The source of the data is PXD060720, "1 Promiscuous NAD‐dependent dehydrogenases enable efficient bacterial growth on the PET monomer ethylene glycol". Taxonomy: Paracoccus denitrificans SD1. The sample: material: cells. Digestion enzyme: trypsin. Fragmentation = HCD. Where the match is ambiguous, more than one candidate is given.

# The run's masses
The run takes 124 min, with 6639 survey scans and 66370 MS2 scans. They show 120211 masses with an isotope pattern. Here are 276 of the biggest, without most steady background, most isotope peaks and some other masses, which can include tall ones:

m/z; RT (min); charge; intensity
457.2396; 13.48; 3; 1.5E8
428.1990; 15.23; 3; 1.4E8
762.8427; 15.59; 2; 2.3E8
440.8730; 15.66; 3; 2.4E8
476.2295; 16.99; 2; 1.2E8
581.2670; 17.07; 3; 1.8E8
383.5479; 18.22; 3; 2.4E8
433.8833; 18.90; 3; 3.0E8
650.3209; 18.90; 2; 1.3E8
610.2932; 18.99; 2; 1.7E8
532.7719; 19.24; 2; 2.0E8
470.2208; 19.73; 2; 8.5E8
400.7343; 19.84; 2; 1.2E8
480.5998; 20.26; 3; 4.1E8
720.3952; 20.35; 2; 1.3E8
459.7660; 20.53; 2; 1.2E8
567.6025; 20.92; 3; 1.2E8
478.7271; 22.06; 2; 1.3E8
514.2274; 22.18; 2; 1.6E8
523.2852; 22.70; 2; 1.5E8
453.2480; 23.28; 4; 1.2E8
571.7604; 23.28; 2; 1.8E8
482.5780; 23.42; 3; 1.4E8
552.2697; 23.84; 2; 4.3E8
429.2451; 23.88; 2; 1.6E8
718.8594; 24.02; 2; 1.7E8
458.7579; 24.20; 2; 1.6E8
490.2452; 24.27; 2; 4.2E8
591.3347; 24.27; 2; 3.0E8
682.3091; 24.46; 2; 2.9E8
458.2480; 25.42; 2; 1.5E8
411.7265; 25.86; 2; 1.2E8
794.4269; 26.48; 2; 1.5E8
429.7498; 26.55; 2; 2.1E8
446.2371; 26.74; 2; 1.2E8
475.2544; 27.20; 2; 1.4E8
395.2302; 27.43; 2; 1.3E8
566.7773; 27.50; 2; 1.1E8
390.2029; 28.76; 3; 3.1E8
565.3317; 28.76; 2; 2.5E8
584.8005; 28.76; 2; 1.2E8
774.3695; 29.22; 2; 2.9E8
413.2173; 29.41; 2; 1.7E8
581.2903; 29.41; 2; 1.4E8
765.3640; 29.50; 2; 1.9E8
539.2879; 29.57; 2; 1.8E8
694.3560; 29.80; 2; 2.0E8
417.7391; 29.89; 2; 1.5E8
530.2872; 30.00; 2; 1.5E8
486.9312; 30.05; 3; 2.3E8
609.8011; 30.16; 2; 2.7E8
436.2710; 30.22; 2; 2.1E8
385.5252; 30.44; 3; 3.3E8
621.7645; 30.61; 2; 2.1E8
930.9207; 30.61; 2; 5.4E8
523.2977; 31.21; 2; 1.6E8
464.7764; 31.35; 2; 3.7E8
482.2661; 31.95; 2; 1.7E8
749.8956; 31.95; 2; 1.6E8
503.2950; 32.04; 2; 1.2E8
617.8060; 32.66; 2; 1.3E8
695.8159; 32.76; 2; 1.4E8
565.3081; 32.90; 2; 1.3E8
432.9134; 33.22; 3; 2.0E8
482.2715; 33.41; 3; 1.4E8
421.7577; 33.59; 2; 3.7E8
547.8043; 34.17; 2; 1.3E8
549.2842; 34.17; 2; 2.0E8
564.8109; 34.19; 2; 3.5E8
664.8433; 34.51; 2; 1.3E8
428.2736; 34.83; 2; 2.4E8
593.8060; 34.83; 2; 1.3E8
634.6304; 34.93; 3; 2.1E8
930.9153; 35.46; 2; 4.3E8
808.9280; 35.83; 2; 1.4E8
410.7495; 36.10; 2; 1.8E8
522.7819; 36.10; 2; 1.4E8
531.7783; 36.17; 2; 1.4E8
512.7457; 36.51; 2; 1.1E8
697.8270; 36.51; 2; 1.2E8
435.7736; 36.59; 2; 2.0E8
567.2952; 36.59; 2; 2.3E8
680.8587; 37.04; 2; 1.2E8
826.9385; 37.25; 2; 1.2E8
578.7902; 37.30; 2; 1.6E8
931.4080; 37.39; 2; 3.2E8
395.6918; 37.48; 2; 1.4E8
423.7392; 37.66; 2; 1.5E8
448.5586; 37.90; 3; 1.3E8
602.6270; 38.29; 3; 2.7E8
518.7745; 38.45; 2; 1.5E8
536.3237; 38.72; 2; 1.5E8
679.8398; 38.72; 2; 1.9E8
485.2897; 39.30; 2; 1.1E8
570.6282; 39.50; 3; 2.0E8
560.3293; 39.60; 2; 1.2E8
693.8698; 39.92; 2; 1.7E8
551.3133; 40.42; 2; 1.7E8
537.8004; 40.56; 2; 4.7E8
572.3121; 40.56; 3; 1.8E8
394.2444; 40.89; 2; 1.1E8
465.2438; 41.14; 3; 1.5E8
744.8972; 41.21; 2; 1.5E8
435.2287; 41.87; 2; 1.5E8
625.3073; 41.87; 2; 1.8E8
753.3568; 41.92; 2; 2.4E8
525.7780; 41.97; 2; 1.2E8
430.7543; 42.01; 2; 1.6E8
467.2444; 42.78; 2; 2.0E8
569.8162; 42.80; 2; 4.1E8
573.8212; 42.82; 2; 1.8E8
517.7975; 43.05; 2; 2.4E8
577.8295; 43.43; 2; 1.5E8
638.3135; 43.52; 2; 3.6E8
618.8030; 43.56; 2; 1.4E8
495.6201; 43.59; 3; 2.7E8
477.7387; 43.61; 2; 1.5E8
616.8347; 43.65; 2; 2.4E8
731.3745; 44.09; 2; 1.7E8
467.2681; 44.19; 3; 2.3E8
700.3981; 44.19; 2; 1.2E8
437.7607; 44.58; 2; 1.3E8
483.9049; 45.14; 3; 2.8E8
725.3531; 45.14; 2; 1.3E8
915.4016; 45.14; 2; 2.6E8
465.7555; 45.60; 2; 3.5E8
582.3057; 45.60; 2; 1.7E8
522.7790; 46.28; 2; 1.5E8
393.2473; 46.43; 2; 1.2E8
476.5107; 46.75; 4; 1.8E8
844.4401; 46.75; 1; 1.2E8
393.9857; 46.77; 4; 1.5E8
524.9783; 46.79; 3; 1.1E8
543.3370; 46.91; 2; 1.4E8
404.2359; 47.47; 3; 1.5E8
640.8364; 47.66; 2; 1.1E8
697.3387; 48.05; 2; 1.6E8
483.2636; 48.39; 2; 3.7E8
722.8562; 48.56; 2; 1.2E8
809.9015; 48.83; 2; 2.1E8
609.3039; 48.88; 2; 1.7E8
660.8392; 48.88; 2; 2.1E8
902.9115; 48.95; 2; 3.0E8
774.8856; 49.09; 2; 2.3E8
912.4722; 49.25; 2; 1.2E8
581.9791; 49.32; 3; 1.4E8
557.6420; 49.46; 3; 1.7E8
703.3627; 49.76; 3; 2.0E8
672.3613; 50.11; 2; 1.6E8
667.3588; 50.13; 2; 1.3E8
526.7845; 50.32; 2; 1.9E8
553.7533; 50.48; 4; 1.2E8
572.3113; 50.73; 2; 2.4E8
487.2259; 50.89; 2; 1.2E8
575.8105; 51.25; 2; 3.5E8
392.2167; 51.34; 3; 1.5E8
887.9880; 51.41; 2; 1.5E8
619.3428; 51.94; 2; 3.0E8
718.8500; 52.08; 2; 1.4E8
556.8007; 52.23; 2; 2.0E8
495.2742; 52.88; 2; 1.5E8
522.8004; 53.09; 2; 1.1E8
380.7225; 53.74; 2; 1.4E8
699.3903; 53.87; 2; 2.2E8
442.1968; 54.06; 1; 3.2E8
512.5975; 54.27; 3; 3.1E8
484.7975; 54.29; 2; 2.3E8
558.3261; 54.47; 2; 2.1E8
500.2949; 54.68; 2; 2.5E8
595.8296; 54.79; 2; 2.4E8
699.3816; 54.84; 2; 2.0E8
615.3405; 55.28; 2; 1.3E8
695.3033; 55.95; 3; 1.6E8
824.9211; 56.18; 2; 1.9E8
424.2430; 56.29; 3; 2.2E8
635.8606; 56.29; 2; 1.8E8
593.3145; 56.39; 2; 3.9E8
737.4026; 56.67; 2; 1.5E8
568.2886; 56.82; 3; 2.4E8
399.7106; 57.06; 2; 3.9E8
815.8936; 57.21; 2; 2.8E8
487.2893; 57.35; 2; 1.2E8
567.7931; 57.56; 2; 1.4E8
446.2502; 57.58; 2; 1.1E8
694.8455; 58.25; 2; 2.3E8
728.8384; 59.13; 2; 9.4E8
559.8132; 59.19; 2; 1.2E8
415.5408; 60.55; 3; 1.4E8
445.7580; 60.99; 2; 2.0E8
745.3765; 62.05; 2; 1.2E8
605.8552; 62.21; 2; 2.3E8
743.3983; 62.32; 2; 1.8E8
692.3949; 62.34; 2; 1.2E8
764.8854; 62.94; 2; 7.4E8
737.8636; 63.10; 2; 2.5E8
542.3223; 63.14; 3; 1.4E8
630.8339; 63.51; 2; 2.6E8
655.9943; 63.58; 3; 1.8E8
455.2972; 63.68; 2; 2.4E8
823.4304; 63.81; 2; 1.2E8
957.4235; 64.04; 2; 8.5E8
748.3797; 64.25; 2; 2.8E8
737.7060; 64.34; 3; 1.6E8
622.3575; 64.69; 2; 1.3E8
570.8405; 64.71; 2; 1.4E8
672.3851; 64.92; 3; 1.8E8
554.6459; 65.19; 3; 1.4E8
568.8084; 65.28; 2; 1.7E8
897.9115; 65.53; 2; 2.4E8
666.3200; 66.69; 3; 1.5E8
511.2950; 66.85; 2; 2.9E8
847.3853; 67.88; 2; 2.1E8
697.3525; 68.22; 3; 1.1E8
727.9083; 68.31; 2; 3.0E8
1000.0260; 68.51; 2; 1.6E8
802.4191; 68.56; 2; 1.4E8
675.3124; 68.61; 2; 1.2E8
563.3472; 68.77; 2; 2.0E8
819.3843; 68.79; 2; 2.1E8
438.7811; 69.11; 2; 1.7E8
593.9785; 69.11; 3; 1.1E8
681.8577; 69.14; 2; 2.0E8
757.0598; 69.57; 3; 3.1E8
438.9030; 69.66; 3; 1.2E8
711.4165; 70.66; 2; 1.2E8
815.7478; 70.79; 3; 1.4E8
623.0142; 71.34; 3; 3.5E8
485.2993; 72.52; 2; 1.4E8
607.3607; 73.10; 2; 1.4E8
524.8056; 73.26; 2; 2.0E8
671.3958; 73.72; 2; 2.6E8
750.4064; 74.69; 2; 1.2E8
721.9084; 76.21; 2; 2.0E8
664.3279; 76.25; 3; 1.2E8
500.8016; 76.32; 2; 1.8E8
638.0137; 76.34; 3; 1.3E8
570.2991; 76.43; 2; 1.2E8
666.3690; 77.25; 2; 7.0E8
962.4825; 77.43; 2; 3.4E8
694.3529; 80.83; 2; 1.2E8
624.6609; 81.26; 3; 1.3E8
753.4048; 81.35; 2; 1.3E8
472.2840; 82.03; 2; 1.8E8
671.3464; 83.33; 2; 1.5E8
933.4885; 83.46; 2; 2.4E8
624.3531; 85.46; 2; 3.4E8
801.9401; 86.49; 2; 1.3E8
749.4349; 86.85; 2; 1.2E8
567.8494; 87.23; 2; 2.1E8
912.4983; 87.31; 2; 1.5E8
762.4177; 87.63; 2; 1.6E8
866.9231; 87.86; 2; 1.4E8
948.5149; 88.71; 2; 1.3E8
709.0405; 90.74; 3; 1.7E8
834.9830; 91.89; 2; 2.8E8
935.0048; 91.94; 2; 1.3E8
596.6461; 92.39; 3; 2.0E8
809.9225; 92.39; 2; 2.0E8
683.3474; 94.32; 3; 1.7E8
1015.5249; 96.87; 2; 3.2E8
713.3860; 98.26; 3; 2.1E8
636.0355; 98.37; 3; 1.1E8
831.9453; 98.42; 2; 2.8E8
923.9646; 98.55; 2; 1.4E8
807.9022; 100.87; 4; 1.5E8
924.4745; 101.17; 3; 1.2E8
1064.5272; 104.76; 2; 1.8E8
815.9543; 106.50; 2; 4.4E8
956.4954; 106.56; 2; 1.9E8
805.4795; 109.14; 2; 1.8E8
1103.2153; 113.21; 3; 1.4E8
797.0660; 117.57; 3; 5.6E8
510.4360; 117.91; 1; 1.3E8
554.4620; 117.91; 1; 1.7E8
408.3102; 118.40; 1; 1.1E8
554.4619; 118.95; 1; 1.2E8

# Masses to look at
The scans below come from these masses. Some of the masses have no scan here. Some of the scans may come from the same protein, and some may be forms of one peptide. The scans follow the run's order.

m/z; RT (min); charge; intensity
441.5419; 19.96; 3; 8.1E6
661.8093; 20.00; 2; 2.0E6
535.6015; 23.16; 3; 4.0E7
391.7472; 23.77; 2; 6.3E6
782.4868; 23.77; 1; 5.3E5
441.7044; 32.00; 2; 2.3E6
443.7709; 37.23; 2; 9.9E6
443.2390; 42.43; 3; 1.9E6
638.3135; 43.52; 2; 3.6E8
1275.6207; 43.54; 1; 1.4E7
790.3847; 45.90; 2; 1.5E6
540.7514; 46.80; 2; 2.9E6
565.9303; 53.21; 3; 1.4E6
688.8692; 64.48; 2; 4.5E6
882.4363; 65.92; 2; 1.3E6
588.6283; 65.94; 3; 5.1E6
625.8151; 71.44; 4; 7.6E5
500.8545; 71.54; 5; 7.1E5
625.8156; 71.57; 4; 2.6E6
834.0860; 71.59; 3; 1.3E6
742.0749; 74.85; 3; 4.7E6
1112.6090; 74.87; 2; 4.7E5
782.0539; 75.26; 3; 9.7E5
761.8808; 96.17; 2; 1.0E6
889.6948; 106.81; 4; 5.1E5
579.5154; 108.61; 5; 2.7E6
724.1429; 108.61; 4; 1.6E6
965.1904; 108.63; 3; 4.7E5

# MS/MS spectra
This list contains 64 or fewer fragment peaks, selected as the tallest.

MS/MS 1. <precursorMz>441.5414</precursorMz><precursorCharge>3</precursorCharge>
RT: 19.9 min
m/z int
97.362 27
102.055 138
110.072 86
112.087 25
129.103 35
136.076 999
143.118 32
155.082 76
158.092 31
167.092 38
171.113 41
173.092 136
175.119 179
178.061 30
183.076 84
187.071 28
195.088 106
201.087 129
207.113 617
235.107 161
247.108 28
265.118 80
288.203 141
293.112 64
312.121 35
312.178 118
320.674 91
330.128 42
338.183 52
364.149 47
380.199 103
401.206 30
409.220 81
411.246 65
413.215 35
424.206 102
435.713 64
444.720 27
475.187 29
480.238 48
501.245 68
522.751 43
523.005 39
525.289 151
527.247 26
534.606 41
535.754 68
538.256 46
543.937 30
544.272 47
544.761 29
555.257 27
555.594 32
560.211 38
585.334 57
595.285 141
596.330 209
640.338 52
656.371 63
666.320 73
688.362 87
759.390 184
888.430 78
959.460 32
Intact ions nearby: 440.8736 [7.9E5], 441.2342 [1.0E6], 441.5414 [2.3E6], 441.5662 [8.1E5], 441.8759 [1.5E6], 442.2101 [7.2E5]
Putative peptide: AYEAEYANVHR, 0.99
Source protein: Cysteine desulfurase (Pden_3970, A1B942)
Ions assigned: 175.119: y1; 312.178: y2; 411.246: y3; 525.289: y4; 596.330: y5; 759.390: y6; 380.199: y6++; 888.430: y7; 444.720: y7++; 959.460: y8; 480.238: y8++; 544.761: y9++; 235.107: b2; 364.149: b3; 158.092: y1-NH3; 435.713: y7-H2O++; 535.754: y9-H2O++; 207.113: a2; 173.092: int(EA-CO); 183.076: int(EA-H2O); 201.087: int(EA); 265.118: int(YE-CO); 293.112: int(YE); 312.121: int(EAE-H2O); 330.128: int(EAE); 102.055: imm E; 110.072: imm H; 112.087: imm R-NH3; 136.076: imm Y

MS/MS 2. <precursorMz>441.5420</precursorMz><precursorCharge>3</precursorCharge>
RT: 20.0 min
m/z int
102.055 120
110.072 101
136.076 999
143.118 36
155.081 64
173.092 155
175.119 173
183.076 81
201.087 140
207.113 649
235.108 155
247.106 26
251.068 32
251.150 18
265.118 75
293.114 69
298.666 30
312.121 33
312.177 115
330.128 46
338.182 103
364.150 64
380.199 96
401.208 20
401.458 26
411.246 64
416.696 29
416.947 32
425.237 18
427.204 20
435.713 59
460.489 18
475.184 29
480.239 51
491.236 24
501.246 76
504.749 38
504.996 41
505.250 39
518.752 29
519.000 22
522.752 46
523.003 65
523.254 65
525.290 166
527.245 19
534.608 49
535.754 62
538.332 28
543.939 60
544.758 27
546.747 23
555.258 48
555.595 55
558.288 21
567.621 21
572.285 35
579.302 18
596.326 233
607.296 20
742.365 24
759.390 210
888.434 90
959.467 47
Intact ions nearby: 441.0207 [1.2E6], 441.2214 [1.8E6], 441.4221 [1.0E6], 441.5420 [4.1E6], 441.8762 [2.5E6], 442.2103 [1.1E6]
Same precursor as scan 1 and at about the same time. Shared peaks include that scan's y4, y5, y6, y6++, y7, y8, y8++ and y9++.
Putative peptide: AYEAEYANVHR, 0.99
Source protein: Cysteine desulfurase (Pden_3970, A1B942)
Ions assigned: 175.119: y1; 312.177: y2; 411.246: y3; 525.290: y4; 596.326: y5; 298.666: y5++; 759.390: y6; 380.199: y6++; 888.434: y7; 959.467: y8; 480.239: y8++; 544.758: y9++; 235.108: b2; 364.150: b3; 579.302: y5-NH3; 742.365: y6-NH3; 435.713: y7-H2O++; 535.754: y9-H2O++; 207.113: a2; 173.092: int(EA-CO); 183.076: int(EA-H2O); 201.087: int(EA); 265.118: int(YE-CO); 293.114: int(YE); 312.121: int(EAE-H2O); 330.128: int(EAE); 102.055: imm E; 110.072: imm H; 136.076: imm Y

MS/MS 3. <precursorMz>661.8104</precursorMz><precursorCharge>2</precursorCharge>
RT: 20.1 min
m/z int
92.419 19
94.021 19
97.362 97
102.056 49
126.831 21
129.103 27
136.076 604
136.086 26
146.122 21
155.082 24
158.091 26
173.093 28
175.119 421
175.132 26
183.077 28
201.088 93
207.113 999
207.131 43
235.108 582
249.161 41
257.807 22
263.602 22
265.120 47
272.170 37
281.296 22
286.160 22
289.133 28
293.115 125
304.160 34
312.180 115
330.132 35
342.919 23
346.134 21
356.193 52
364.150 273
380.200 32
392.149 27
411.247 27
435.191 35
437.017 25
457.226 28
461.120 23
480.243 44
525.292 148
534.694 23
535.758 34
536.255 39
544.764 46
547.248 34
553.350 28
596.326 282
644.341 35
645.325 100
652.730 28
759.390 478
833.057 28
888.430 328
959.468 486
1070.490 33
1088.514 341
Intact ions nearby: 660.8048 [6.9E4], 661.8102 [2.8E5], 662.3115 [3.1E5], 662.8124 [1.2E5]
Same neutral mass as scan 2, at another charge and at about the same time. Shared peaks include scan 2's y4, y5, y6, y6++, y7, y8, y8++ and y9++.
Putative peptide: AYEAEYANVHR, 0.99
Source protein: Cysteine desulfurase (Pden_3970, A1B942)
Ions assigned: 175.119: y1; 312.180: y2; 411.247: y3; 525.292: y4; 596.326: y5; 759.390: y6; 380.200: y6++; 888.430: y7; 959.468: y8; 480.243: y8++; 1088.514: y9; 544.764: y9++; 235.108: b2; 364.150: b3; 435.191: b4; 158.091: y1-NH3; 1070.490: y9-H2O; 535.758: y9-H2O++; 536.255: y9-NH3++; 346.134: b3-H2O; 207.113: a2; 173.093: int(EA-CO); 183.077: int(EA-H2O); 201.088: int(EA); 265.120: int(YE-CO); 293.115: int(YE); 330.132: int(EAE); 102.056: imm E; 136.076: imm Y

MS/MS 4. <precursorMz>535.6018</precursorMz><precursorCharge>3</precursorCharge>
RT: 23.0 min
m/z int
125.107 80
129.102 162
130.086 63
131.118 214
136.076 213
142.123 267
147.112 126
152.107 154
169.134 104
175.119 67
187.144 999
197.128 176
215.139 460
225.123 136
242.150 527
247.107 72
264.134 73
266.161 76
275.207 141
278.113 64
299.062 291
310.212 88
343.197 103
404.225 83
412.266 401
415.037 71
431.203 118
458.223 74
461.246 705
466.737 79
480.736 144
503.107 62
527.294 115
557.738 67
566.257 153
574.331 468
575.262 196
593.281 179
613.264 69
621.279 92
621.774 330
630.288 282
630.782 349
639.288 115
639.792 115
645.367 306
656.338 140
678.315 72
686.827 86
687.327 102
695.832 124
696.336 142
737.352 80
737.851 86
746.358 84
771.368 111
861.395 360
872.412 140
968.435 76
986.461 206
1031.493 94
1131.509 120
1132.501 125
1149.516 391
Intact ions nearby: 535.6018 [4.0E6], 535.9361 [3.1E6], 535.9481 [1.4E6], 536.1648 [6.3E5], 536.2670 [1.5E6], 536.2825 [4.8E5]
Putative peptide: unknown
Some peaks fit a peptide that may have been co-isolated: AGNAAHAPGNVALGAGTR, charge 3, m/z 535.61; its peaks: 175.119: y1; 404.225: y4; 461.246: y5; 574.331: y6; 593.281: b7; 645.367: y7; 861.395: b10

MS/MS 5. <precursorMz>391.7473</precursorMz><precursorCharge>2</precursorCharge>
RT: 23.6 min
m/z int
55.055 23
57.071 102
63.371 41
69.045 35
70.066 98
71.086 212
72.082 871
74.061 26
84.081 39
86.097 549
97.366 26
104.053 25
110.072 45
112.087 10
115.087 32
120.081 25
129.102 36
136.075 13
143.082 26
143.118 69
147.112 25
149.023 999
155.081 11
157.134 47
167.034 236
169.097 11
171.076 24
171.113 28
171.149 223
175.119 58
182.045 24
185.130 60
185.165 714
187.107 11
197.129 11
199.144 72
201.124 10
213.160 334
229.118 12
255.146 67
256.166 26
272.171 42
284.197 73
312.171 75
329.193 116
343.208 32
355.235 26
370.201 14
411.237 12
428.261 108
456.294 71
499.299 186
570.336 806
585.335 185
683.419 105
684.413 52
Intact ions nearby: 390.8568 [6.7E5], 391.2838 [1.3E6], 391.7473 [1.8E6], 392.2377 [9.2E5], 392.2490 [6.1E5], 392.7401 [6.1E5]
Putative peptide: VLAAVGPR, 0.99
Source protein: Cysteine desulfurase (Pden_3970, A1B942)
Ions assigned: 175.119: y1; 272.171: y2; 329.193: y3; 428.261: y4; 499.299: y5; 570.336: y6; 683.419: y7; 213.160: b2; 284.197: b3; 355.235: b4; 255.146: y2-NH3; 411.237: y4-NH3; 185.165: a2; 115.087: int(AA-CO); 143.082: int(AA); 143.118: int(AV-CO); 155.081: int(GP); 157.134: int(LA-CO); 171.113: int(AV); 185.130: int(LA); 256.166: int(LAA); 70.066: imm P; 72.082: imm V; 86.097: imm L/I; 112.087: imm R-NH3

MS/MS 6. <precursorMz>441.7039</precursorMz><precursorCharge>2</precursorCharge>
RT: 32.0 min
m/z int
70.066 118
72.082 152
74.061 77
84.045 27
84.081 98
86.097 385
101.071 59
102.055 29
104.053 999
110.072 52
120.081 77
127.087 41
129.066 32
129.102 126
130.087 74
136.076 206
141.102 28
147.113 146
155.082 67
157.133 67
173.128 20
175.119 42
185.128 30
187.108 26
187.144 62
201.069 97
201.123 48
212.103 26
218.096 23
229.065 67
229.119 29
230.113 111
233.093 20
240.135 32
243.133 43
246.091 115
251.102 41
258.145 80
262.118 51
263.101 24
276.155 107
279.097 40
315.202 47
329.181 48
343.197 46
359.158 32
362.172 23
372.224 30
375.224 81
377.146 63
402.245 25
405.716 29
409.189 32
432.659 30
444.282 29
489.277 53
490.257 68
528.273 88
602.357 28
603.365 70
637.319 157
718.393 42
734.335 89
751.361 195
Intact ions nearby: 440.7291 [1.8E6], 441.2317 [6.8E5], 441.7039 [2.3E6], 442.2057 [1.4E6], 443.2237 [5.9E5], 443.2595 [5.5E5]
Putative peptide: MNFDVEK, 0.99
Source protein: Cysteine desulfurase (Pden_3970, A1B942)
Ions assigned: 147.113: y1; 276.155: y2; 375.224: y3; 637.319: y5; 751.361: y6; 246.091: b2; 129.102: y1-H2O; 130.087: y1-NH3; 258.145: y2-H2O; 734.335: y6-NH3; 229.065: b2-NH3; 218.096: a2; 201.123: int(VE-CO); 229.119: int(VE); 262.118: int(NF); 263.101: int(FD); 362.172: int(FDV); 377.146: int(NFD); 72.082: imm V; 84.045: imm E-H2O; 84.081: imm K-NH3; 102.055: imm E; 104.053: imm M; 120.081: imm F

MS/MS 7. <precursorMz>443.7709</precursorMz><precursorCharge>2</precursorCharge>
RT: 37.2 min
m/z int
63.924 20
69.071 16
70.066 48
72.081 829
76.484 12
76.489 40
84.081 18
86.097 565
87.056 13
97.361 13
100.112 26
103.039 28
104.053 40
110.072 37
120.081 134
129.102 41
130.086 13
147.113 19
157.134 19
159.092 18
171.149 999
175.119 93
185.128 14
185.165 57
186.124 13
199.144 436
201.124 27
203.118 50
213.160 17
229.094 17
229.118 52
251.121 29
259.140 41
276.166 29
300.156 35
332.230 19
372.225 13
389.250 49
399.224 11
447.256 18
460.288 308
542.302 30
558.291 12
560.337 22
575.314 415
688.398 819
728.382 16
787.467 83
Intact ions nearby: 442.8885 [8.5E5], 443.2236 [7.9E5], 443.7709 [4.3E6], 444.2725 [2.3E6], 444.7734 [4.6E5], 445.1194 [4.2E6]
Putative peptide: VVIDAITR, 0.99
Source protein: Cysteine desulfurase (Pden_3970, A1B942)
Ions assigned: 175.119: y1; 276.166: y2; 389.250: y3; 460.288: y4; 575.314: y5; 688.398: y6; 787.467: y7; 199.144: b2; 259.140: y2-NH3; 372.225: y3-NH3; 558.291: y5-NH3; 171.149: a2; 157.134: int(AI-CO); 185.128: int(AI); 185.165: int(VI-CO); 201.124: int(ID-CO); 213.160: int(VI); 229.118: int(ID); 300.156: int(IDA); 399.224: int(VIDA); 72.081: imm V; 86.097: imm L/I

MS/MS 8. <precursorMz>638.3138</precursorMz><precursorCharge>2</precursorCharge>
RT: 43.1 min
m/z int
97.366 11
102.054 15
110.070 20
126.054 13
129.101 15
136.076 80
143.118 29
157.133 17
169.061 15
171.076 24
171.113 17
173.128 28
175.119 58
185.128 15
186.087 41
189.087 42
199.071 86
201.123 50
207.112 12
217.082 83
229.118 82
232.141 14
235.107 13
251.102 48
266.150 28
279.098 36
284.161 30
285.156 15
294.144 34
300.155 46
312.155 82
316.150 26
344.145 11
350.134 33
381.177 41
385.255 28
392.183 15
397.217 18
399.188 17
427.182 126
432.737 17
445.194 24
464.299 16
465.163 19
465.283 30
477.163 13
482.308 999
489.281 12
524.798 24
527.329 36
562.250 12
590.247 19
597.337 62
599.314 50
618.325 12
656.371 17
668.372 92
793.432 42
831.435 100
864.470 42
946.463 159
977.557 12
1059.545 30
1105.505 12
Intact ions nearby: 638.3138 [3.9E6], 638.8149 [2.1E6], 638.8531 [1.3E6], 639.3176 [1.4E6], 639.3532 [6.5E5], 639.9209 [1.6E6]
Putative peptide: ESIDYADPPLR, 0.99
Source protein: Cysteine desulfurase (Pden_3970, A1B942)
Ions assigned: 175.119: y1; 385.255: y3; 482.308: y4; 597.337: y5; 668.372: y6; 831.435: y7; 946.463: y8; 1059.545: y9; 217.082: b2; 445.194: b4; 464.299: y4-H2O; 465.283: y4-NH3; 199.071: b2-H2O; 312.155: b3-H2O; 427.182: b4-H2O; 590.247: b5-H2O; 102.054: a1; 189.087: a2; 173.128: int(SI-CO); 201.123: int(SI); 207.112: int(YA-CO); 229.118: int(ID); 235.107: int(YA); 251.102: int(DY-CO); 279.098: int(DY); 316.150: int(SID); 350.134: int(DYA); 381.177: int(ADPP); 392.183: int(IDY); 465.163: int(DYAD); 136.076: imm Y

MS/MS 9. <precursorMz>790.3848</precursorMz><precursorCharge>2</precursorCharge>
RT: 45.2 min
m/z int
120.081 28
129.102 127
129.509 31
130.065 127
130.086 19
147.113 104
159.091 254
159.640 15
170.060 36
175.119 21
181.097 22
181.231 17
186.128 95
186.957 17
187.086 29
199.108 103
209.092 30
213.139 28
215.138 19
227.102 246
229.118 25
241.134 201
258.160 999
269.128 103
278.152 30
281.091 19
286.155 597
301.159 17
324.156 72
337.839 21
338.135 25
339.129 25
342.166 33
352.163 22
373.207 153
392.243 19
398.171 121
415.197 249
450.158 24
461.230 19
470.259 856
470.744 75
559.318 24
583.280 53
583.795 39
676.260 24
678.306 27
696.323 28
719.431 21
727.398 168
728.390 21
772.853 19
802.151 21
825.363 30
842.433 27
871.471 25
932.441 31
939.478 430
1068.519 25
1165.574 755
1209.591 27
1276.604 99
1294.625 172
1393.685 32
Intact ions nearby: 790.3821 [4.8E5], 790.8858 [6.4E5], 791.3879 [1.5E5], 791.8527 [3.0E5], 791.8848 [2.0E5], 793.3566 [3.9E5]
Putative peptide: WVEPEPDGSLPPEK, 0.99
Source protein: Cysteine desulfurase (Pden_3970, A1B942)
Ions assigned: 147.113: y1; 373.207: y3; 470.259: y4; 727.398: y7; 842.433: y8; 939.478: y9; 1068.519: y10; 1165.574: y11; 1294.625: y12; 1393.685: y13; 286.155: b2; 415.197: b3; 129.102: y1-H2O; 130.086: y1-NH3; 1276.604: y12-H2O; 258.160: a2; 199.108: int(EP-CO); 209.092: int(EP-H2O); 227.102: int(EP); 229.118: int(VE); 324.156: int(PEP); 159.091: imm W

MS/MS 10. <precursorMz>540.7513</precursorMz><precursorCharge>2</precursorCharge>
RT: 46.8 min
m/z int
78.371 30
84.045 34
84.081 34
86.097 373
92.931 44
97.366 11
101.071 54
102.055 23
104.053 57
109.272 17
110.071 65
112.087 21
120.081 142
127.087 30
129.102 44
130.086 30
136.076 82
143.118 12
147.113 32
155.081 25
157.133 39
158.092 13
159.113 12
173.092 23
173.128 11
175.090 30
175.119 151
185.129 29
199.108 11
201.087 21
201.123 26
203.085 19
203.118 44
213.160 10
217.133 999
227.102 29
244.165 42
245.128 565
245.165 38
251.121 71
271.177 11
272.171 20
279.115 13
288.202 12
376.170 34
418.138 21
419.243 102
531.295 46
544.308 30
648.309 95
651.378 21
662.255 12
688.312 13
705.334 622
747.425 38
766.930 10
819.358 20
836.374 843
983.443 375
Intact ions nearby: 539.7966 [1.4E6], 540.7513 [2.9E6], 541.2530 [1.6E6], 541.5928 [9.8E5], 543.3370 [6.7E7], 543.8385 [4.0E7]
Putative peptide: PFMGGGDMIR, 0.99
Source protein: Cysteine desulfurase (Pden_3970, A1B942)
Ions assigned: 175.119: y1; 288.202: y2; 419.243: y3; 648.309: y6; 705.334: y7; 836.374: y8; 983.443: y9; 245.128: b2; 376.170: b3; 662.255: b7; 158.092: y1-NH3; 271.177: y2-NH3; 688.312: y7-NH3; 217.133: a2; 251.121: int(FM-CO); 279.115: int(FM); 86.097: imm L/I; 104.053: imm M; 112.087: imm R-NH3; 120.081: imm F

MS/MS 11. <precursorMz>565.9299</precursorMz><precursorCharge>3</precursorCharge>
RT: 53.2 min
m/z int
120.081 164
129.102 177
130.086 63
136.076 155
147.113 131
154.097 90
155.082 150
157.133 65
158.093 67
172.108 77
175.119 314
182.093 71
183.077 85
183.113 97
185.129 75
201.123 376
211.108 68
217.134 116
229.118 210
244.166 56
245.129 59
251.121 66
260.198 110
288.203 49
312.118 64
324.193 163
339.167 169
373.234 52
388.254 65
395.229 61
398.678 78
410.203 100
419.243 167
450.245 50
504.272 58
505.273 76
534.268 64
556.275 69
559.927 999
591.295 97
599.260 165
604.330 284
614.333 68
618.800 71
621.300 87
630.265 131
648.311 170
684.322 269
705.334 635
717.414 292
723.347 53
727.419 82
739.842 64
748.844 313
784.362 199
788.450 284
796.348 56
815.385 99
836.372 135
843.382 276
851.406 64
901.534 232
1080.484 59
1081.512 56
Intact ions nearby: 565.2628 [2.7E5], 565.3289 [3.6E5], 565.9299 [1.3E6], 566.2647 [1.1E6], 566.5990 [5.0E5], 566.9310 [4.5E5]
Against scan 10, this peptide measures about 615.28 Da heavier. Recurring here: scan 10's y1, y2, y3, y6, y7 and y8.
Putative peptide: QAEMRPFMGGGDMIR, 0.99
Source protein: Cysteine desulfurase (Pden_3970, A1B942)
Ions assigned: 175.119: y1; 288.203: y2; 419.243: y3; 534.268: y4; 591.295: y5; 648.311: y6; 705.334: y7; 836.372: y8; 618.800: y11++; 684.322: y12++; 748.844: y13++; 784.362: y14++; 158.093: y1-NH3; 739.842: y13-H2O++; 182.093: b2-H2O; 183.077: b2-NH3; 312.118: b3-NH3; 599.260: b5-NH3; 843.382: b7-NH3; 630.265: b12-H2O++; 172.108: a2; 559.927: parent-H2O+++; 217.134: int(PF-CO); 245.129: int(PF); 120.081: imm F
Likely also present: EVLAISEAGLK, charge 2, m/z 565.33; its peaks: 147.113: y1; 229.118: b2; 260.198: y2; 388.254: y4; 604.330: y6; 717.414: y7; 788.450: y8; 901.534: y9

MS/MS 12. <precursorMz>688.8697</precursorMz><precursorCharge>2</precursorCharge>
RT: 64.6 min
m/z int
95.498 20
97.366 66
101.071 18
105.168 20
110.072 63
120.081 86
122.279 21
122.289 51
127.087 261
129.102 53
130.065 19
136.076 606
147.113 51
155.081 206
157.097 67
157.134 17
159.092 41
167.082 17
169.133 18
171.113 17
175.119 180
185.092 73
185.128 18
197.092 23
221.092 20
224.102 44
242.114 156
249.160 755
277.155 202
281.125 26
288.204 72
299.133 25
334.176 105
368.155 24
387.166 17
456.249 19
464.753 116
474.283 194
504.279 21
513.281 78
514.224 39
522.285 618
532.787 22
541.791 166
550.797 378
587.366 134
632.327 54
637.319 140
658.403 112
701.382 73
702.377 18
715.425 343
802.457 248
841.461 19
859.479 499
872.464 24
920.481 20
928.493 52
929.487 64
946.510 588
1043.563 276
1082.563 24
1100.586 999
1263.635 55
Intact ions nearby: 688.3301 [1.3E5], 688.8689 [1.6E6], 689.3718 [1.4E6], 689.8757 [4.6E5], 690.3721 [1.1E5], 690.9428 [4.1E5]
Putative peptide: LYGPSGSGAIWIR, 0.99
Source protein: Cysteine desulfurase (Pden_3970, A1B942)
Ions assigned: 175.119: y1; 288.204: y2; 474.283: y3; 587.366: y4; 658.403: y5; 715.425: y6; 802.457: y7; 859.479: y8; 946.510: y9; 1043.563: y10; 522.285: y10++; 1100.586: y11; 550.797: y11++; 632.327: y12++; 277.155: b2; 334.176: b3; 841.461: y8-H2O; 928.493: y9-H2O; 929.487: y9-NH3; 464.753: y9-H2O++; 513.281: y10-H2O++; 541.791: y11-H2O++; 249.160: a2; 127.087: int(GP-CO); 155.081: int(GP); 157.097: int(PS-CO); 157.134: int(AI-CO); 167.082: int(PS-H2O); 185.092: int(PS); 185.128: int(AI); 221.092: int(YG); 224.102: int(GPS-H2O); 242.114: int(GPS); 299.133: int(GPSG); 136.076: imm Y; 159.092: imm W

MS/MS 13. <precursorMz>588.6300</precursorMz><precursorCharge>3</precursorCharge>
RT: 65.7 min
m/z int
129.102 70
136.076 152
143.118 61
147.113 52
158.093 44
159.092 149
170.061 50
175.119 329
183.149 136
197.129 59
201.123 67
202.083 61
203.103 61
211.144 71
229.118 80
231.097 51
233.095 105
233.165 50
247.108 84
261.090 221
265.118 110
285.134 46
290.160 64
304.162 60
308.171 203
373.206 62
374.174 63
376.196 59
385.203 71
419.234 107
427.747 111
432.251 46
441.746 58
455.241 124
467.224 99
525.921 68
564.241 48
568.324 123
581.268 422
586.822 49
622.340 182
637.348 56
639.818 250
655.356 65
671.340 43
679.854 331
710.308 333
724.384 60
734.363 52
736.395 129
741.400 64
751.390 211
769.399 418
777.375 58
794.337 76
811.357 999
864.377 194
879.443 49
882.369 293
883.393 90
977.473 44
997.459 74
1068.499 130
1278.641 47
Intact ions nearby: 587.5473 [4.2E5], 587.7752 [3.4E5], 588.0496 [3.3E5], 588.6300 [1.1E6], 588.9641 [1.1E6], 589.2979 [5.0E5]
Putative peptide: GLHFLSNLATENYER, 0.99
Source protein: Cysteine desulfurase (Pden_3970, A1B942)
Ions assigned: 175.119: y1; 304.162: y2; 467.224: y3; 581.268: y4; 710.308: y5; 811.357: y6; 308.171: b3; 455.241: b4; 568.324: b5; 655.356: b6; 769.399: b7; 385.203: b7++; 441.746: b8++; 158.093: y1-NH3; 564.241: y4-NH3; 794.337: y6-NH3; 864.377: y7-H2O; 977.473: y8-H2O; 290.160: b3-H2O; 637.348: b6-H2O; 751.390: b7-H2O; 376.196: b7-H2O++; 143.118: a2; 741.400: a7; 201.123: int(LS); 202.083: int(SN); 203.103: int(TE-CO); 231.097: int(TE); 285.134: int(HF); 136.076: imm Y
Likely also present: MEIIPLAGYTEDEKR, charge 3, m/z 588.97; its peaks: 261.090: b2; 374.174: b3; 777.375: y6; 997.459: y8; 1068.499: y9; 1278.641: y11

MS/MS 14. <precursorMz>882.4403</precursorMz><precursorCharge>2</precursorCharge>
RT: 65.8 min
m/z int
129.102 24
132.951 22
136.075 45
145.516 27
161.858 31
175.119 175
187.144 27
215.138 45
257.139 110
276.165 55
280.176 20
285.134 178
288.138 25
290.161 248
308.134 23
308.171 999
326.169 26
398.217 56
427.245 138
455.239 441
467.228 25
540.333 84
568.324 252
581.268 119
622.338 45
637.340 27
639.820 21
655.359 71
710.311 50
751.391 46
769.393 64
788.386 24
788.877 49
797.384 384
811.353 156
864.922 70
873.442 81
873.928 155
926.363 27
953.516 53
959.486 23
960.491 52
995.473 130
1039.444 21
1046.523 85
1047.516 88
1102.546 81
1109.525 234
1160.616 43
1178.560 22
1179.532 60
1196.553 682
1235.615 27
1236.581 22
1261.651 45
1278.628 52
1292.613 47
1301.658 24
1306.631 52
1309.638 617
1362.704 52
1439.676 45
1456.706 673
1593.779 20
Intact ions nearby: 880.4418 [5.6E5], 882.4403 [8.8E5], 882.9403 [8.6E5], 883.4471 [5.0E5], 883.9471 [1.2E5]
The same neutral mass as scan 13, at another charge and at about the same time. The peaks in common include scan 13's b5, b6, b7, y1, y3, y4, y5 and y6.
Putative peptide: GLHFLSNLATENYER, 0.99
Source protein: Cysteine desulfurase (Pden_3970, A1B942)
Ions assigned: 175.119: y1; 467.228: y3; 581.268: y4; 710.311: y5; 811.353: y6; 995.473: y8; 1109.525: y9; 1196.553: y10; 1309.638: y11; 1456.706: y12; 1593.779: y13; 797.384: y13++; 308.171: b3; 455.239: b4; 568.324: b5; 655.359: b6; 769.393: b7; 953.516: b9; 1179.532: y10-NH3; 1292.613: y11-NH3; 1439.676: y12-NH3; 788.386: y13-H2O++; 788.877: y13-NH3++; 290.161: b3-H2O; 637.340: b6-H2O; 751.391: b7-H2O; 280.176: a3; 427.245: a4; 540.333: a5; 873.442: parent-H2O++; 873.928: parent-NH3++; 257.139: int(HF-CO); 285.134: int(HF); 398.217: int(LHF); 136.075: imm Y

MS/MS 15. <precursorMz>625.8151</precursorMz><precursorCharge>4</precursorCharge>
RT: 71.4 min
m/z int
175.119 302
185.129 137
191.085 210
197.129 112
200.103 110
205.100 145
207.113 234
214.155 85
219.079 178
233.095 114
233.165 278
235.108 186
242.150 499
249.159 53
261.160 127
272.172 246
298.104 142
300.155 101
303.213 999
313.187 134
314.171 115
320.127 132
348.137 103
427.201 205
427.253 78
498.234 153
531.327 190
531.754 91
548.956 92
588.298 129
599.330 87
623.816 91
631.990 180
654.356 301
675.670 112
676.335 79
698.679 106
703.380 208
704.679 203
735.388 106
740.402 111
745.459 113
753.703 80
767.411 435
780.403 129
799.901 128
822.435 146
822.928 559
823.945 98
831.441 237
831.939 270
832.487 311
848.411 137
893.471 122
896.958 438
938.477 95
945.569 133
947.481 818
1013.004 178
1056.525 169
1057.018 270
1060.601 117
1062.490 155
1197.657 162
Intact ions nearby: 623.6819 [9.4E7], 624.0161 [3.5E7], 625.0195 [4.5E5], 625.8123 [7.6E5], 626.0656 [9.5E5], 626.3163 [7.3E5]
Putative peptide: GAIFSMTMQGAHAHDISTILDKR, 0.99
Source protein: Cysteine desulfurase (Pden_3970, A1B942)
Ions assigned: 175.119: y1; 303.213: y2; 531.327: y4; 745.459: y6; 249.159: y6+++; 832.487: y7; 945.569: y8; 1060.601: y9; 1197.657: y10; 599.330: y10++; 703.380: y12++; 767.411: y14++; 831.441: y15++; 896.958: y16++; 947.481: y17++; 631.990: y17+++; 1013.004: y18++; 675.670: y18+++; 1056.525: y19++; 704.679: y19+++; 753.703: y20+++; 242.150: b3; 822.435: y15-H2O++; 822.928: y15-NH3++; 938.477: y17-H2O++; 214.155: a3; 185.129: int(AI); 191.085: int(SM-CO); 205.100: int(MT-CO); 207.113: int(FS-CO); 219.079: int(SM); 233.095: int(MT); 233.165: int(IF-CO); 235.108: int(FS); 261.160: int(IF); 320.127: int(SMT); 831.939: y15++ isotope; 1057.018: y19++ isotope

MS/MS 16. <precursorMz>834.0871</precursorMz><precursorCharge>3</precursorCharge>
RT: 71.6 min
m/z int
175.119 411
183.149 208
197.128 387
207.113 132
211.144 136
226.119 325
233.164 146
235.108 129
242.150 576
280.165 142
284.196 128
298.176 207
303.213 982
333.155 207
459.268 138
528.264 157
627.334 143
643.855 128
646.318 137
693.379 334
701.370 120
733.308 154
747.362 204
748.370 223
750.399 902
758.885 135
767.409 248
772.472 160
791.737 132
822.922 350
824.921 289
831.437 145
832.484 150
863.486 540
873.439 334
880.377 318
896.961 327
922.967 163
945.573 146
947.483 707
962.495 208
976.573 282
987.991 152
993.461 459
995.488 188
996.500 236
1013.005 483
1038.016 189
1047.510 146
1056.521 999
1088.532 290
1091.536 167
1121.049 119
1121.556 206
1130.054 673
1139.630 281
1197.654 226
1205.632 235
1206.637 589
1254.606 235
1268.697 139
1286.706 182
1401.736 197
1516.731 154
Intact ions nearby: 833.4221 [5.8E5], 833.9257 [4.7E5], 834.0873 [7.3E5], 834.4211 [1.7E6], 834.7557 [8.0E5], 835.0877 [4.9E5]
The same neutral mass as scan 15, at another charge and at about the same time. The peaks in common include that scan's y8, y10, y14++, y15++, y16++, y17++, y18++ and y19++.
Putative peptide: GAIFSMTMQGAHAHDISTILDKR, 0.99
Source protein: Cysteine desulfurase (Pden_3970, A1B942)
Ions assigned: 175.119: y1; 303.213: y2; 832.484: y7; 945.573: y8; 1197.654: y10; 1268.697: y11; 767.409: y14++; 831.437: y15++; 896.961: y16++; 947.483: y17++; 1013.005: y18++; 1056.521: y19++; 1130.054: y20++; 242.150: b3; 822.922: y15-NH3++; 1047.510: y19-H2O++; 1121.049: y20-H2O++; 1121.556: y20-H2O++ isotope

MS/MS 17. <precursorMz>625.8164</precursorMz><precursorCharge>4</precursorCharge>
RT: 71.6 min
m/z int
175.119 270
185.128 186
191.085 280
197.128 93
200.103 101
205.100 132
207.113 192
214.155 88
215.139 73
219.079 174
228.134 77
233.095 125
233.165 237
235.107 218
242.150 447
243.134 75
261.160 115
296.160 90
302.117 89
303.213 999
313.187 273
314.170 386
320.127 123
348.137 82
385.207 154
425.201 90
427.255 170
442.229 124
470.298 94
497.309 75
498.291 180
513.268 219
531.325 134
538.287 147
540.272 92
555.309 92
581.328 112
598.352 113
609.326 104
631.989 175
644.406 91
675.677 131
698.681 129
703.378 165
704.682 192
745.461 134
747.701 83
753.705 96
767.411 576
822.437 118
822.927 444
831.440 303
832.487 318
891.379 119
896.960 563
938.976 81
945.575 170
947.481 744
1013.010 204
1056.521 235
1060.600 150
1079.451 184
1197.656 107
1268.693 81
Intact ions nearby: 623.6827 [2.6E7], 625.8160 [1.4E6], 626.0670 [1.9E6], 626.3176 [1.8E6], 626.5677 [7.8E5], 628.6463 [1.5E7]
The same neutral mass as scan 16, at another charge and at about the same time. Shared peaks include scan 16's y10, y11, y14++, y15++, y16++, y17++, y18++ and y19++.
Putative peptide: GAIFSMTMQGAHAHDISTILDKR, 0.99
Source protein: Cysteine desulfurase (Pden_3970, A1B942)
Ions assigned: 175.119: y1; 303.213: y2; 531.325: y4; 644.406: y5; 745.461: y6; 832.487: y7; 945.575: y8; 1060.600: y9; 1197.656: y10; 1268.693: y11; 703.378: y12++; 767.411: y14++; 831.440: y15++; 896.960: y16++; 947.481: y17++; 631.989: y17+++; 1013.010: y18++; 675.677: y18+++; 1056.521: y19++; 704.682: y19+++; 753.705: y20+++; 242.150: b3; 822.437: y15-H2O++; 822.927: y15-NH3++; 938.976: y17-NH3++; 214.155: a3; 185.128: int(AI); 191.085: int(SM-CO); 197.128: int(TI-H2O); 205.100: int(MT-CO); 207.113: int(FS-CO); 215.139: int(TI); 219.079: int(SM); 233.095: int(MT); 233.165: int(IF-CO); 235.107: int(FS); 261.160: int(IF); 302.117: int(SMT-H2O); 320.127: int(SMT); 470.298: int(ILDK)

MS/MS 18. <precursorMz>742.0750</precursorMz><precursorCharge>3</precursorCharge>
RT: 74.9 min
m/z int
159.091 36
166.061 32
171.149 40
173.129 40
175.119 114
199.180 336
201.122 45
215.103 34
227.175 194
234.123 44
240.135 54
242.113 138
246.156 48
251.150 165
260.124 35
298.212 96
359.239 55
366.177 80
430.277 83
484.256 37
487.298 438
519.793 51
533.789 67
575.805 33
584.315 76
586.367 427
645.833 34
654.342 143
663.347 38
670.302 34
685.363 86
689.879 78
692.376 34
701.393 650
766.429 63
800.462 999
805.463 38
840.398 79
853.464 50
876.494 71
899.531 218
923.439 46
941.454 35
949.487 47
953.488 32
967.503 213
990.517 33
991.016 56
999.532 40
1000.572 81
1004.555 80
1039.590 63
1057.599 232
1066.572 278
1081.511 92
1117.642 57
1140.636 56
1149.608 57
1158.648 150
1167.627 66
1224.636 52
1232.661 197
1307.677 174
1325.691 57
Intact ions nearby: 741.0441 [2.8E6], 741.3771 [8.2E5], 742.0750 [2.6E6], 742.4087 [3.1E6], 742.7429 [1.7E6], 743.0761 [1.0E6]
Putative peptide: LIAVTHMSNVTGTVVDVGAIAR, 0.99
Source protein: Cysteine desulfurase (Pden_3970, A1B942)
Ions assigned: 175.119: y1; 246.156: y2; 359.239: y3; 430.277: y4; 487.298: y5; 586.367: y6; 701.393: y7; 800.462: y8; 899.531: y9; 1000.572: y10; 1057.599: y11; 1158.648: y12; 999.532: y20++; 227.175: b2; 298.212: b3; 766.429: b7; 853.464: b8; 967.503: b9; 484.256: b9++; 1066.572: b10; 533.789: b10++; 1167.627: b11; 584.315: b11++; 1224.636: b12; 1325.691: b13; 663.347: b13++; 1039.590: y11-H2O; 1140.636: y12-H2O; 990.517: y20-H2O++; 991.016: y20-NH3++; 949.487: b9-H2O; 1149.608: b11-H2O; 575.805: b11-NH3++; 1307.677: b13-H2O; 654.342: b13-H2O++; 199.180: a2; 173.129: int(VT-CO); 201.122: int(VT); 215.103: int(VD); 242.113: int(TGT-H2O); 260.124: int(TGT)

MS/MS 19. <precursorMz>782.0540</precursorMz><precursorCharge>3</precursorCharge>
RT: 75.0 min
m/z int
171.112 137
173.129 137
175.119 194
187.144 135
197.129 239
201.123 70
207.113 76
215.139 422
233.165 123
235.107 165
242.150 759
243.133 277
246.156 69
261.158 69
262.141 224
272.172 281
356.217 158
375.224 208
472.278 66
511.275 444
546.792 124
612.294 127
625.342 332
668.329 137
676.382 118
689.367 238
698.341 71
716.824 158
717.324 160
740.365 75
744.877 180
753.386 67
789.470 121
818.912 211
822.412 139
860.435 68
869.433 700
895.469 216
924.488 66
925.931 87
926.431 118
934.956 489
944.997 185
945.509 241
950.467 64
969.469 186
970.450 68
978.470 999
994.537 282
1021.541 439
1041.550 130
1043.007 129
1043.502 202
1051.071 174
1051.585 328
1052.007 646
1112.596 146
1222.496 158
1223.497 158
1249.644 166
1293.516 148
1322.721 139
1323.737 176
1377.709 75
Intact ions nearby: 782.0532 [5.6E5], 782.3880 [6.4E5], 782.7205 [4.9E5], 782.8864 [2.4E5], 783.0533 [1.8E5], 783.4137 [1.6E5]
Against scan 15, this peptide measures about 156.09 Da lighter. Recurring here: scan 15's b3. Moved by the same mass, divided by the ion's charge: that scan's y7 to 676.382 (y6 here), y8 to 789.470 (y7 here), y10 to 1041.550 (y9 here), y12++ to 625.342 (y11++ here), y14++ to 689.367 (y13++ here).
Putative peptide: GAIFSMTMQGAHAHDISTILDK, 0.99
Source protein: Cysteine desulfurase (Pden_3970, A1B942)
Ions assigned: 262.141: y2; 375.224: y3; 676.382: y6; 789.470: y7; 1041.550: y9; 1112.596: y10; 1249.644: y11; 625.342: y11++; 1377.709: y13; 689.367: y13++; 753.386: y14++; 818.912: y15++; 869.433: y16++; 934.956: y17++; 978.470: y18++; 1052.007: y19++; 242.150: b3; 744.877: y14-NH3++; 860.435: y16-H2O++; 926.431: y17-NH3++; 969.469: y18-H2O++; 1043.007: y19-H2O++; 1043.502: y19-NH3++; 173.129: int(IS-CO); 187.144: int(TI-CO); 197.129: int(TI-H2O); 201.123: int(IS); 207.113: int(FS-CO); 215.139: int(TI); 233.165: int(IF-CO); 235.107: int(FS); 261.158: int(IF)

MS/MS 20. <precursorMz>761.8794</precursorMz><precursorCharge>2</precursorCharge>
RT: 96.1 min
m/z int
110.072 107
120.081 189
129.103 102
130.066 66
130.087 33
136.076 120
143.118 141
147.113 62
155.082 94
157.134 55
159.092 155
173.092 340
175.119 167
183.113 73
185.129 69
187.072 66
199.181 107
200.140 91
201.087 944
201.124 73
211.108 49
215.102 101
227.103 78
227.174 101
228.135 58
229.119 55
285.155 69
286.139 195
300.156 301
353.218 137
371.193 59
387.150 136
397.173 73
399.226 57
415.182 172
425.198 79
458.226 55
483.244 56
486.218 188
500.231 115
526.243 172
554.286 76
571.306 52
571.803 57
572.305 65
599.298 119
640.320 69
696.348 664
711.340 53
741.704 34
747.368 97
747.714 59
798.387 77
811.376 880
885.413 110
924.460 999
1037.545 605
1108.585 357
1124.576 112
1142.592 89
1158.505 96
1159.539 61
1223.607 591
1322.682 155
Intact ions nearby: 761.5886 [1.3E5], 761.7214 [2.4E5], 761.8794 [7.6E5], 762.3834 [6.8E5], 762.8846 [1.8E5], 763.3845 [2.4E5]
Putative peptide: AEVDALIDGLTFCR, 0.90
Source protein: Cysteine desulfurase (Pden_3970, A1B942)
Ions assigned: 175.119: y1; 425.198: y3; 526.243: y4; 696.348: y6; 811.376: y7; 924.460: y8; 1037.545: y9; 1108.585: y10; 1223.607: y11; 1322.682: y12; 201.087: b2; 300.156: b3; 415.182: b4; 486.218: b5; 599.298: b6; 397.173: b4-H2O; 173.092: a2; 458.226: a5; 571.306: a6; 157.134: int(AL-CO); 185.129: int(AL); 187.072: int(DA); 199.181: int(LI-CO); 201.124: int(EV-CO); 211.108: int(EV-H2O); 215.102: int(VD); 227.174: int(LI); 229.119: int(EV); 286.139: int(VDA); 399.226: int(VDAL); 120.081: imm F

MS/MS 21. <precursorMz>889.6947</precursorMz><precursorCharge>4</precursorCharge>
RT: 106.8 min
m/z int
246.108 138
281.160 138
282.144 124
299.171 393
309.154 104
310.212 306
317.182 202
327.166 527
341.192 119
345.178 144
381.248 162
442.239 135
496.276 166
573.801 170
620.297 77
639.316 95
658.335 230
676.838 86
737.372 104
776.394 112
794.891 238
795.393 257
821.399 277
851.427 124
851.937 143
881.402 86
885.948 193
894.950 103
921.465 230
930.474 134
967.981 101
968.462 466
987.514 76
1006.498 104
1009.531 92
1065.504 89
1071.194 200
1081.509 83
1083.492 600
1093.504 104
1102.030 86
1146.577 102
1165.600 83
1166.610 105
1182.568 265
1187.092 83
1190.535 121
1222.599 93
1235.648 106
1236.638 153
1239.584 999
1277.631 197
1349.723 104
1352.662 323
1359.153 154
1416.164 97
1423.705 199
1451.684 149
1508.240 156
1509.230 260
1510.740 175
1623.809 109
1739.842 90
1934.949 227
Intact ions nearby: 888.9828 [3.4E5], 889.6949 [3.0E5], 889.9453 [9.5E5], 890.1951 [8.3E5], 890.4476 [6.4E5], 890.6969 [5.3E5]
Putative peptide: GTSVPVLADGSQAAVHMPVDLSALGVDFYCITGHK, 0.90
Source protein: Cysteine desulfurase (Pden_3970, A1B942)
Ions assigned: 341.192: y3; 442.239: y4; 658.335: y6; 821.399: y7; 968.462: y8; 1083.492: y9; 1182.568: y10; 1239.584: y11; 620.297: y11++; 1352.662: y12; 676.838: y12++; 1423.705: y13; 1510.740: y14; 1623.809: y15; 1934.949: y18; 967.981: y18++; 1102.030: y20++; 1187.092: y22++; 1222.599: y23++; 1416.164: y27++; 1451.684: y28++; 1508.240: y29++; 1071.194: y31+++; 246.108: b3; 345.178: b4; 1093.504: y20-NH3++; 1277.631: y24-H2O++; 327.166: b4-H2O; 1165.600: b13-H2O; 1236.638: b14-H2O; 737.372: b16-NH3++; 851.427: b18-NH3++; 317.182: a4; 310.212: int(PVL); 381.248: int(PVLA); 496.276: int(PVLAD); 1166.610: b13-H2O isotope

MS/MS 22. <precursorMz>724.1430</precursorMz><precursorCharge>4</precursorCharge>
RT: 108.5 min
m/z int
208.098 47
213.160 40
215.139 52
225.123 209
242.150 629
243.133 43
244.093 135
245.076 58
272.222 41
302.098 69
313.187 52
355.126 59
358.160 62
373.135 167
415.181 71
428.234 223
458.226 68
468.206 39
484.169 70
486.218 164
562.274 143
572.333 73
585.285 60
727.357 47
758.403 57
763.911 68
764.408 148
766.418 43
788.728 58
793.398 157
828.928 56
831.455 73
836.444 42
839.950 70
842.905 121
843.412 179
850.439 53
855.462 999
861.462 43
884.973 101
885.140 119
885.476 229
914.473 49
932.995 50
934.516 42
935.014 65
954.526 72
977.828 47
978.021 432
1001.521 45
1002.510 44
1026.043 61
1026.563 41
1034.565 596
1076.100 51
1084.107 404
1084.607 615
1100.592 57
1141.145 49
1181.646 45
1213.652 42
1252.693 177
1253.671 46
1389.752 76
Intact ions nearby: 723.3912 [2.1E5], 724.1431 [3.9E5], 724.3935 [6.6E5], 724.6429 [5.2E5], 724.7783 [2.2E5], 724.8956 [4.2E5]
Putative peptide: LQAGDEIVLSVLEHHANIVPWHFLR, 0.99
Source protein: Cysteine desulfurase (Pden_3970, A1B942)
Ions assigned: 572.333: y4; 758.403: y5; 855.462: y6; 428.234: y6++; 954.526: y7; 1181.646: y9; 1252.693: y10; 1389.752: y11; 763.911: y12++; 884.973: y14++; 934.516: y15++; 978.021: y16++; 1034.565: y17++; 1084.107: y18++; 242.150: b2; 313.187: b3; 727.357: b7; 1026.043: y17-NH3++; 1253.671: y21-H2O++; 225.123: b2-NH3; 468.206: b5-NH3; 213.160: int(IV); 215.139: int(EI-CO); 243.133: int(EI); 244.093: int(AGD); 245.076: int(DE); 302.098: int(GDE); 358.160: int(DEI); 373.135: int(AGDE); 415.181: int(GDEI); 935.014: y15++ isotope; 1084.607: y18++ isotope

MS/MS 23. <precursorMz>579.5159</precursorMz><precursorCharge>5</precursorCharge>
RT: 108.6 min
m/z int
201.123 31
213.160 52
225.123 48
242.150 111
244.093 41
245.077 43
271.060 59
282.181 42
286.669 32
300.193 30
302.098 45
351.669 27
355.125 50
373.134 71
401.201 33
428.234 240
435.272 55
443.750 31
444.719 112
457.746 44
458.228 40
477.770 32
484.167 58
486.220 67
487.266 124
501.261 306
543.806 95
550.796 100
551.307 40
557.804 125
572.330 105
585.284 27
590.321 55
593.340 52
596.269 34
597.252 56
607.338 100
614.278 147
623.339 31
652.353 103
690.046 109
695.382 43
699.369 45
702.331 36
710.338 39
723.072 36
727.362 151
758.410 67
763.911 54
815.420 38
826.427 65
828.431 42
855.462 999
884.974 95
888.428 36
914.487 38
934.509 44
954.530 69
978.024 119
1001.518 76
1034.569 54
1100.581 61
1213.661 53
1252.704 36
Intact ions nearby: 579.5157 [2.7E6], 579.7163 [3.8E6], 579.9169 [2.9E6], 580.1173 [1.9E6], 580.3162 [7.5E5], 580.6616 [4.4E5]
Same neutral mass as scan 22, at another charge and at about the same time. Recurring here: that scan's y6++, y7, y10, y12++, y14++, y15++, y16++ and y17++.
Putative peptide: LQAGDEIVLSVLEHHANIVPWHFLR, 0.99
Source protein: Cysteine desulfurase (Pden_3970, A1B942)
Ions assigned: 435.272: y3; 572.330: y4; 286.669: y4++; 758.410: y5; 855.462: y6; 428.234: y6++; 954.530: y7; 477.770: y7++; 1252.704: y10; 695.382: y11++; 763.911: y12++; 828.431: y13++; 884.974: y14++; 590.321: y14+++; 934.509: y15++; 623.339: y15+++; 978.024: y16++; 652.353: y16+++; 1034.569: y17++; 690.046: y17+++; 723.072: y18+++; 242.150: b2; 614.278: b6; 727.362: b7; 826.427: b8; 225.123: b2-NH3; 596.269: b6-H2O; 597.252: b6-NH3; 710.338: b7-NH3; 699.369: a7; 201.123: int(LS); 213.160: int(IV); 244.093: int(AGD); 245.077: int(DE); 282.181: int(VLS-H2O); 300.193: int(VLS); 302.098: int(GDE); 373.134: int(AGDE)

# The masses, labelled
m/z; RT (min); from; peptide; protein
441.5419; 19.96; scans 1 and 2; AYEAEYANVHR; Cysteine desulfurase (A1B942)
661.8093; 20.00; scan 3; AYEAEYANVHR; Cysteine desulfurase (A1B942)
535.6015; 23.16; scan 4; not assigned; -
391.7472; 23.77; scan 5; VLAAVGPR; Cysteine desulfurase (A1B942)
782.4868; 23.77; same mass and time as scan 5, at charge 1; VLAAVGPR; Cysteine desulfurase (A1B942)
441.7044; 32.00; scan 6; MNFDVEK; Cysteine desulfurase (A1B942)
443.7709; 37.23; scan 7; VVIDAITR; Cysteine desulfurase (A1B942)
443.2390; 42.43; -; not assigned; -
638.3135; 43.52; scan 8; ESIDYADPPLR; Cysteine desulfurase (A1B942)
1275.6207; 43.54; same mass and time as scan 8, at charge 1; ESIDYADPPLR; Cysteine desulfurase (A1B942)
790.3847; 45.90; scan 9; WVEPEPDGSLPPEK; Cysteine desulfurase (A1B942)
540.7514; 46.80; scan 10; PFMGGGDMIR; Cysteine desulfurase (A1B942)
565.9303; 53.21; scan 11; QAEMRPFMGGGDMIR; Cysteine desulfurase (A1B942)
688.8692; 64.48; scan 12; LYGPSGSGAIWIR; Cysteine desulfurase (A1B942)
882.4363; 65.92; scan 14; GLHFLSNLATENYER; Cysteine desulfurase (A1B942)
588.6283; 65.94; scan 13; GLHFLSNLATENYER; Cysteine desulfurase (A1B942)
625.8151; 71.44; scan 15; GAIFSMTMQGAHAHDISTILDKR; Cysteine desulfurase (A1B942)
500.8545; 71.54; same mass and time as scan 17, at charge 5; GAIFSMTMQGAHAHDISTILDKR; Cysteine desulfurase (A1B942)
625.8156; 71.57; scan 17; GAIFSMTMQGAHAHDISTILDKR; Cysteine desulfurase (A1B942)
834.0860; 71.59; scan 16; GAIFSMTMQGAHAHDISTILDKR; Cysteine desulfurase (A1B942)
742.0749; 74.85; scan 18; LIAVTHMSNVTGTVVDVGAIAR; Cysteine desulfurase (A1B942)
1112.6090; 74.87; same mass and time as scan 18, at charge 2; LIAVTHMSNVTGTVVDVGAIAR; Cysteine desulfurase (A1B942)
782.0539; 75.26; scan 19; GAIFSMTMQGAHAHDISTILDK; Cysteine desulfurase (A1B942)
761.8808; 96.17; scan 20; AEVDALIDGLTFCR; Cysteine desulfurase (A1B942)
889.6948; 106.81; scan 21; GTSVPVLADGSQAAVHMPVDLSALGVDFYCITGHK; Cysteine desulfurase (A1B942)
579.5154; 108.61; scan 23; LQAGDEIVLSVLEHHANIVPWHFLR; Cysteine desulfurase (A1B942)
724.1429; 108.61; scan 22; LQAGDEIVLSVLEHHANIVPWHFLR; Cysteine desulfurase (A1B942)
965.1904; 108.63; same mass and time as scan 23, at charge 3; LQAGDEIVLSVLEHHANIVPWHFLR; Cysteine desulfurase (A1B942)

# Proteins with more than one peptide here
- Scans 1, 2, 3, 5, 6, 7, 8, 9, 10, 11, 12, 13, 14, 15, 16, 17, 18, 19, 20, 21, 22 and 23: 16 peptides of Cysteine desulfurase (Pden_3970, A1B942). These scans cover residues 1-7, 38-71, 110-134, 143-164, 167-236, 240-254, 259-269, 329-351 and 386-399 of its 403 residues.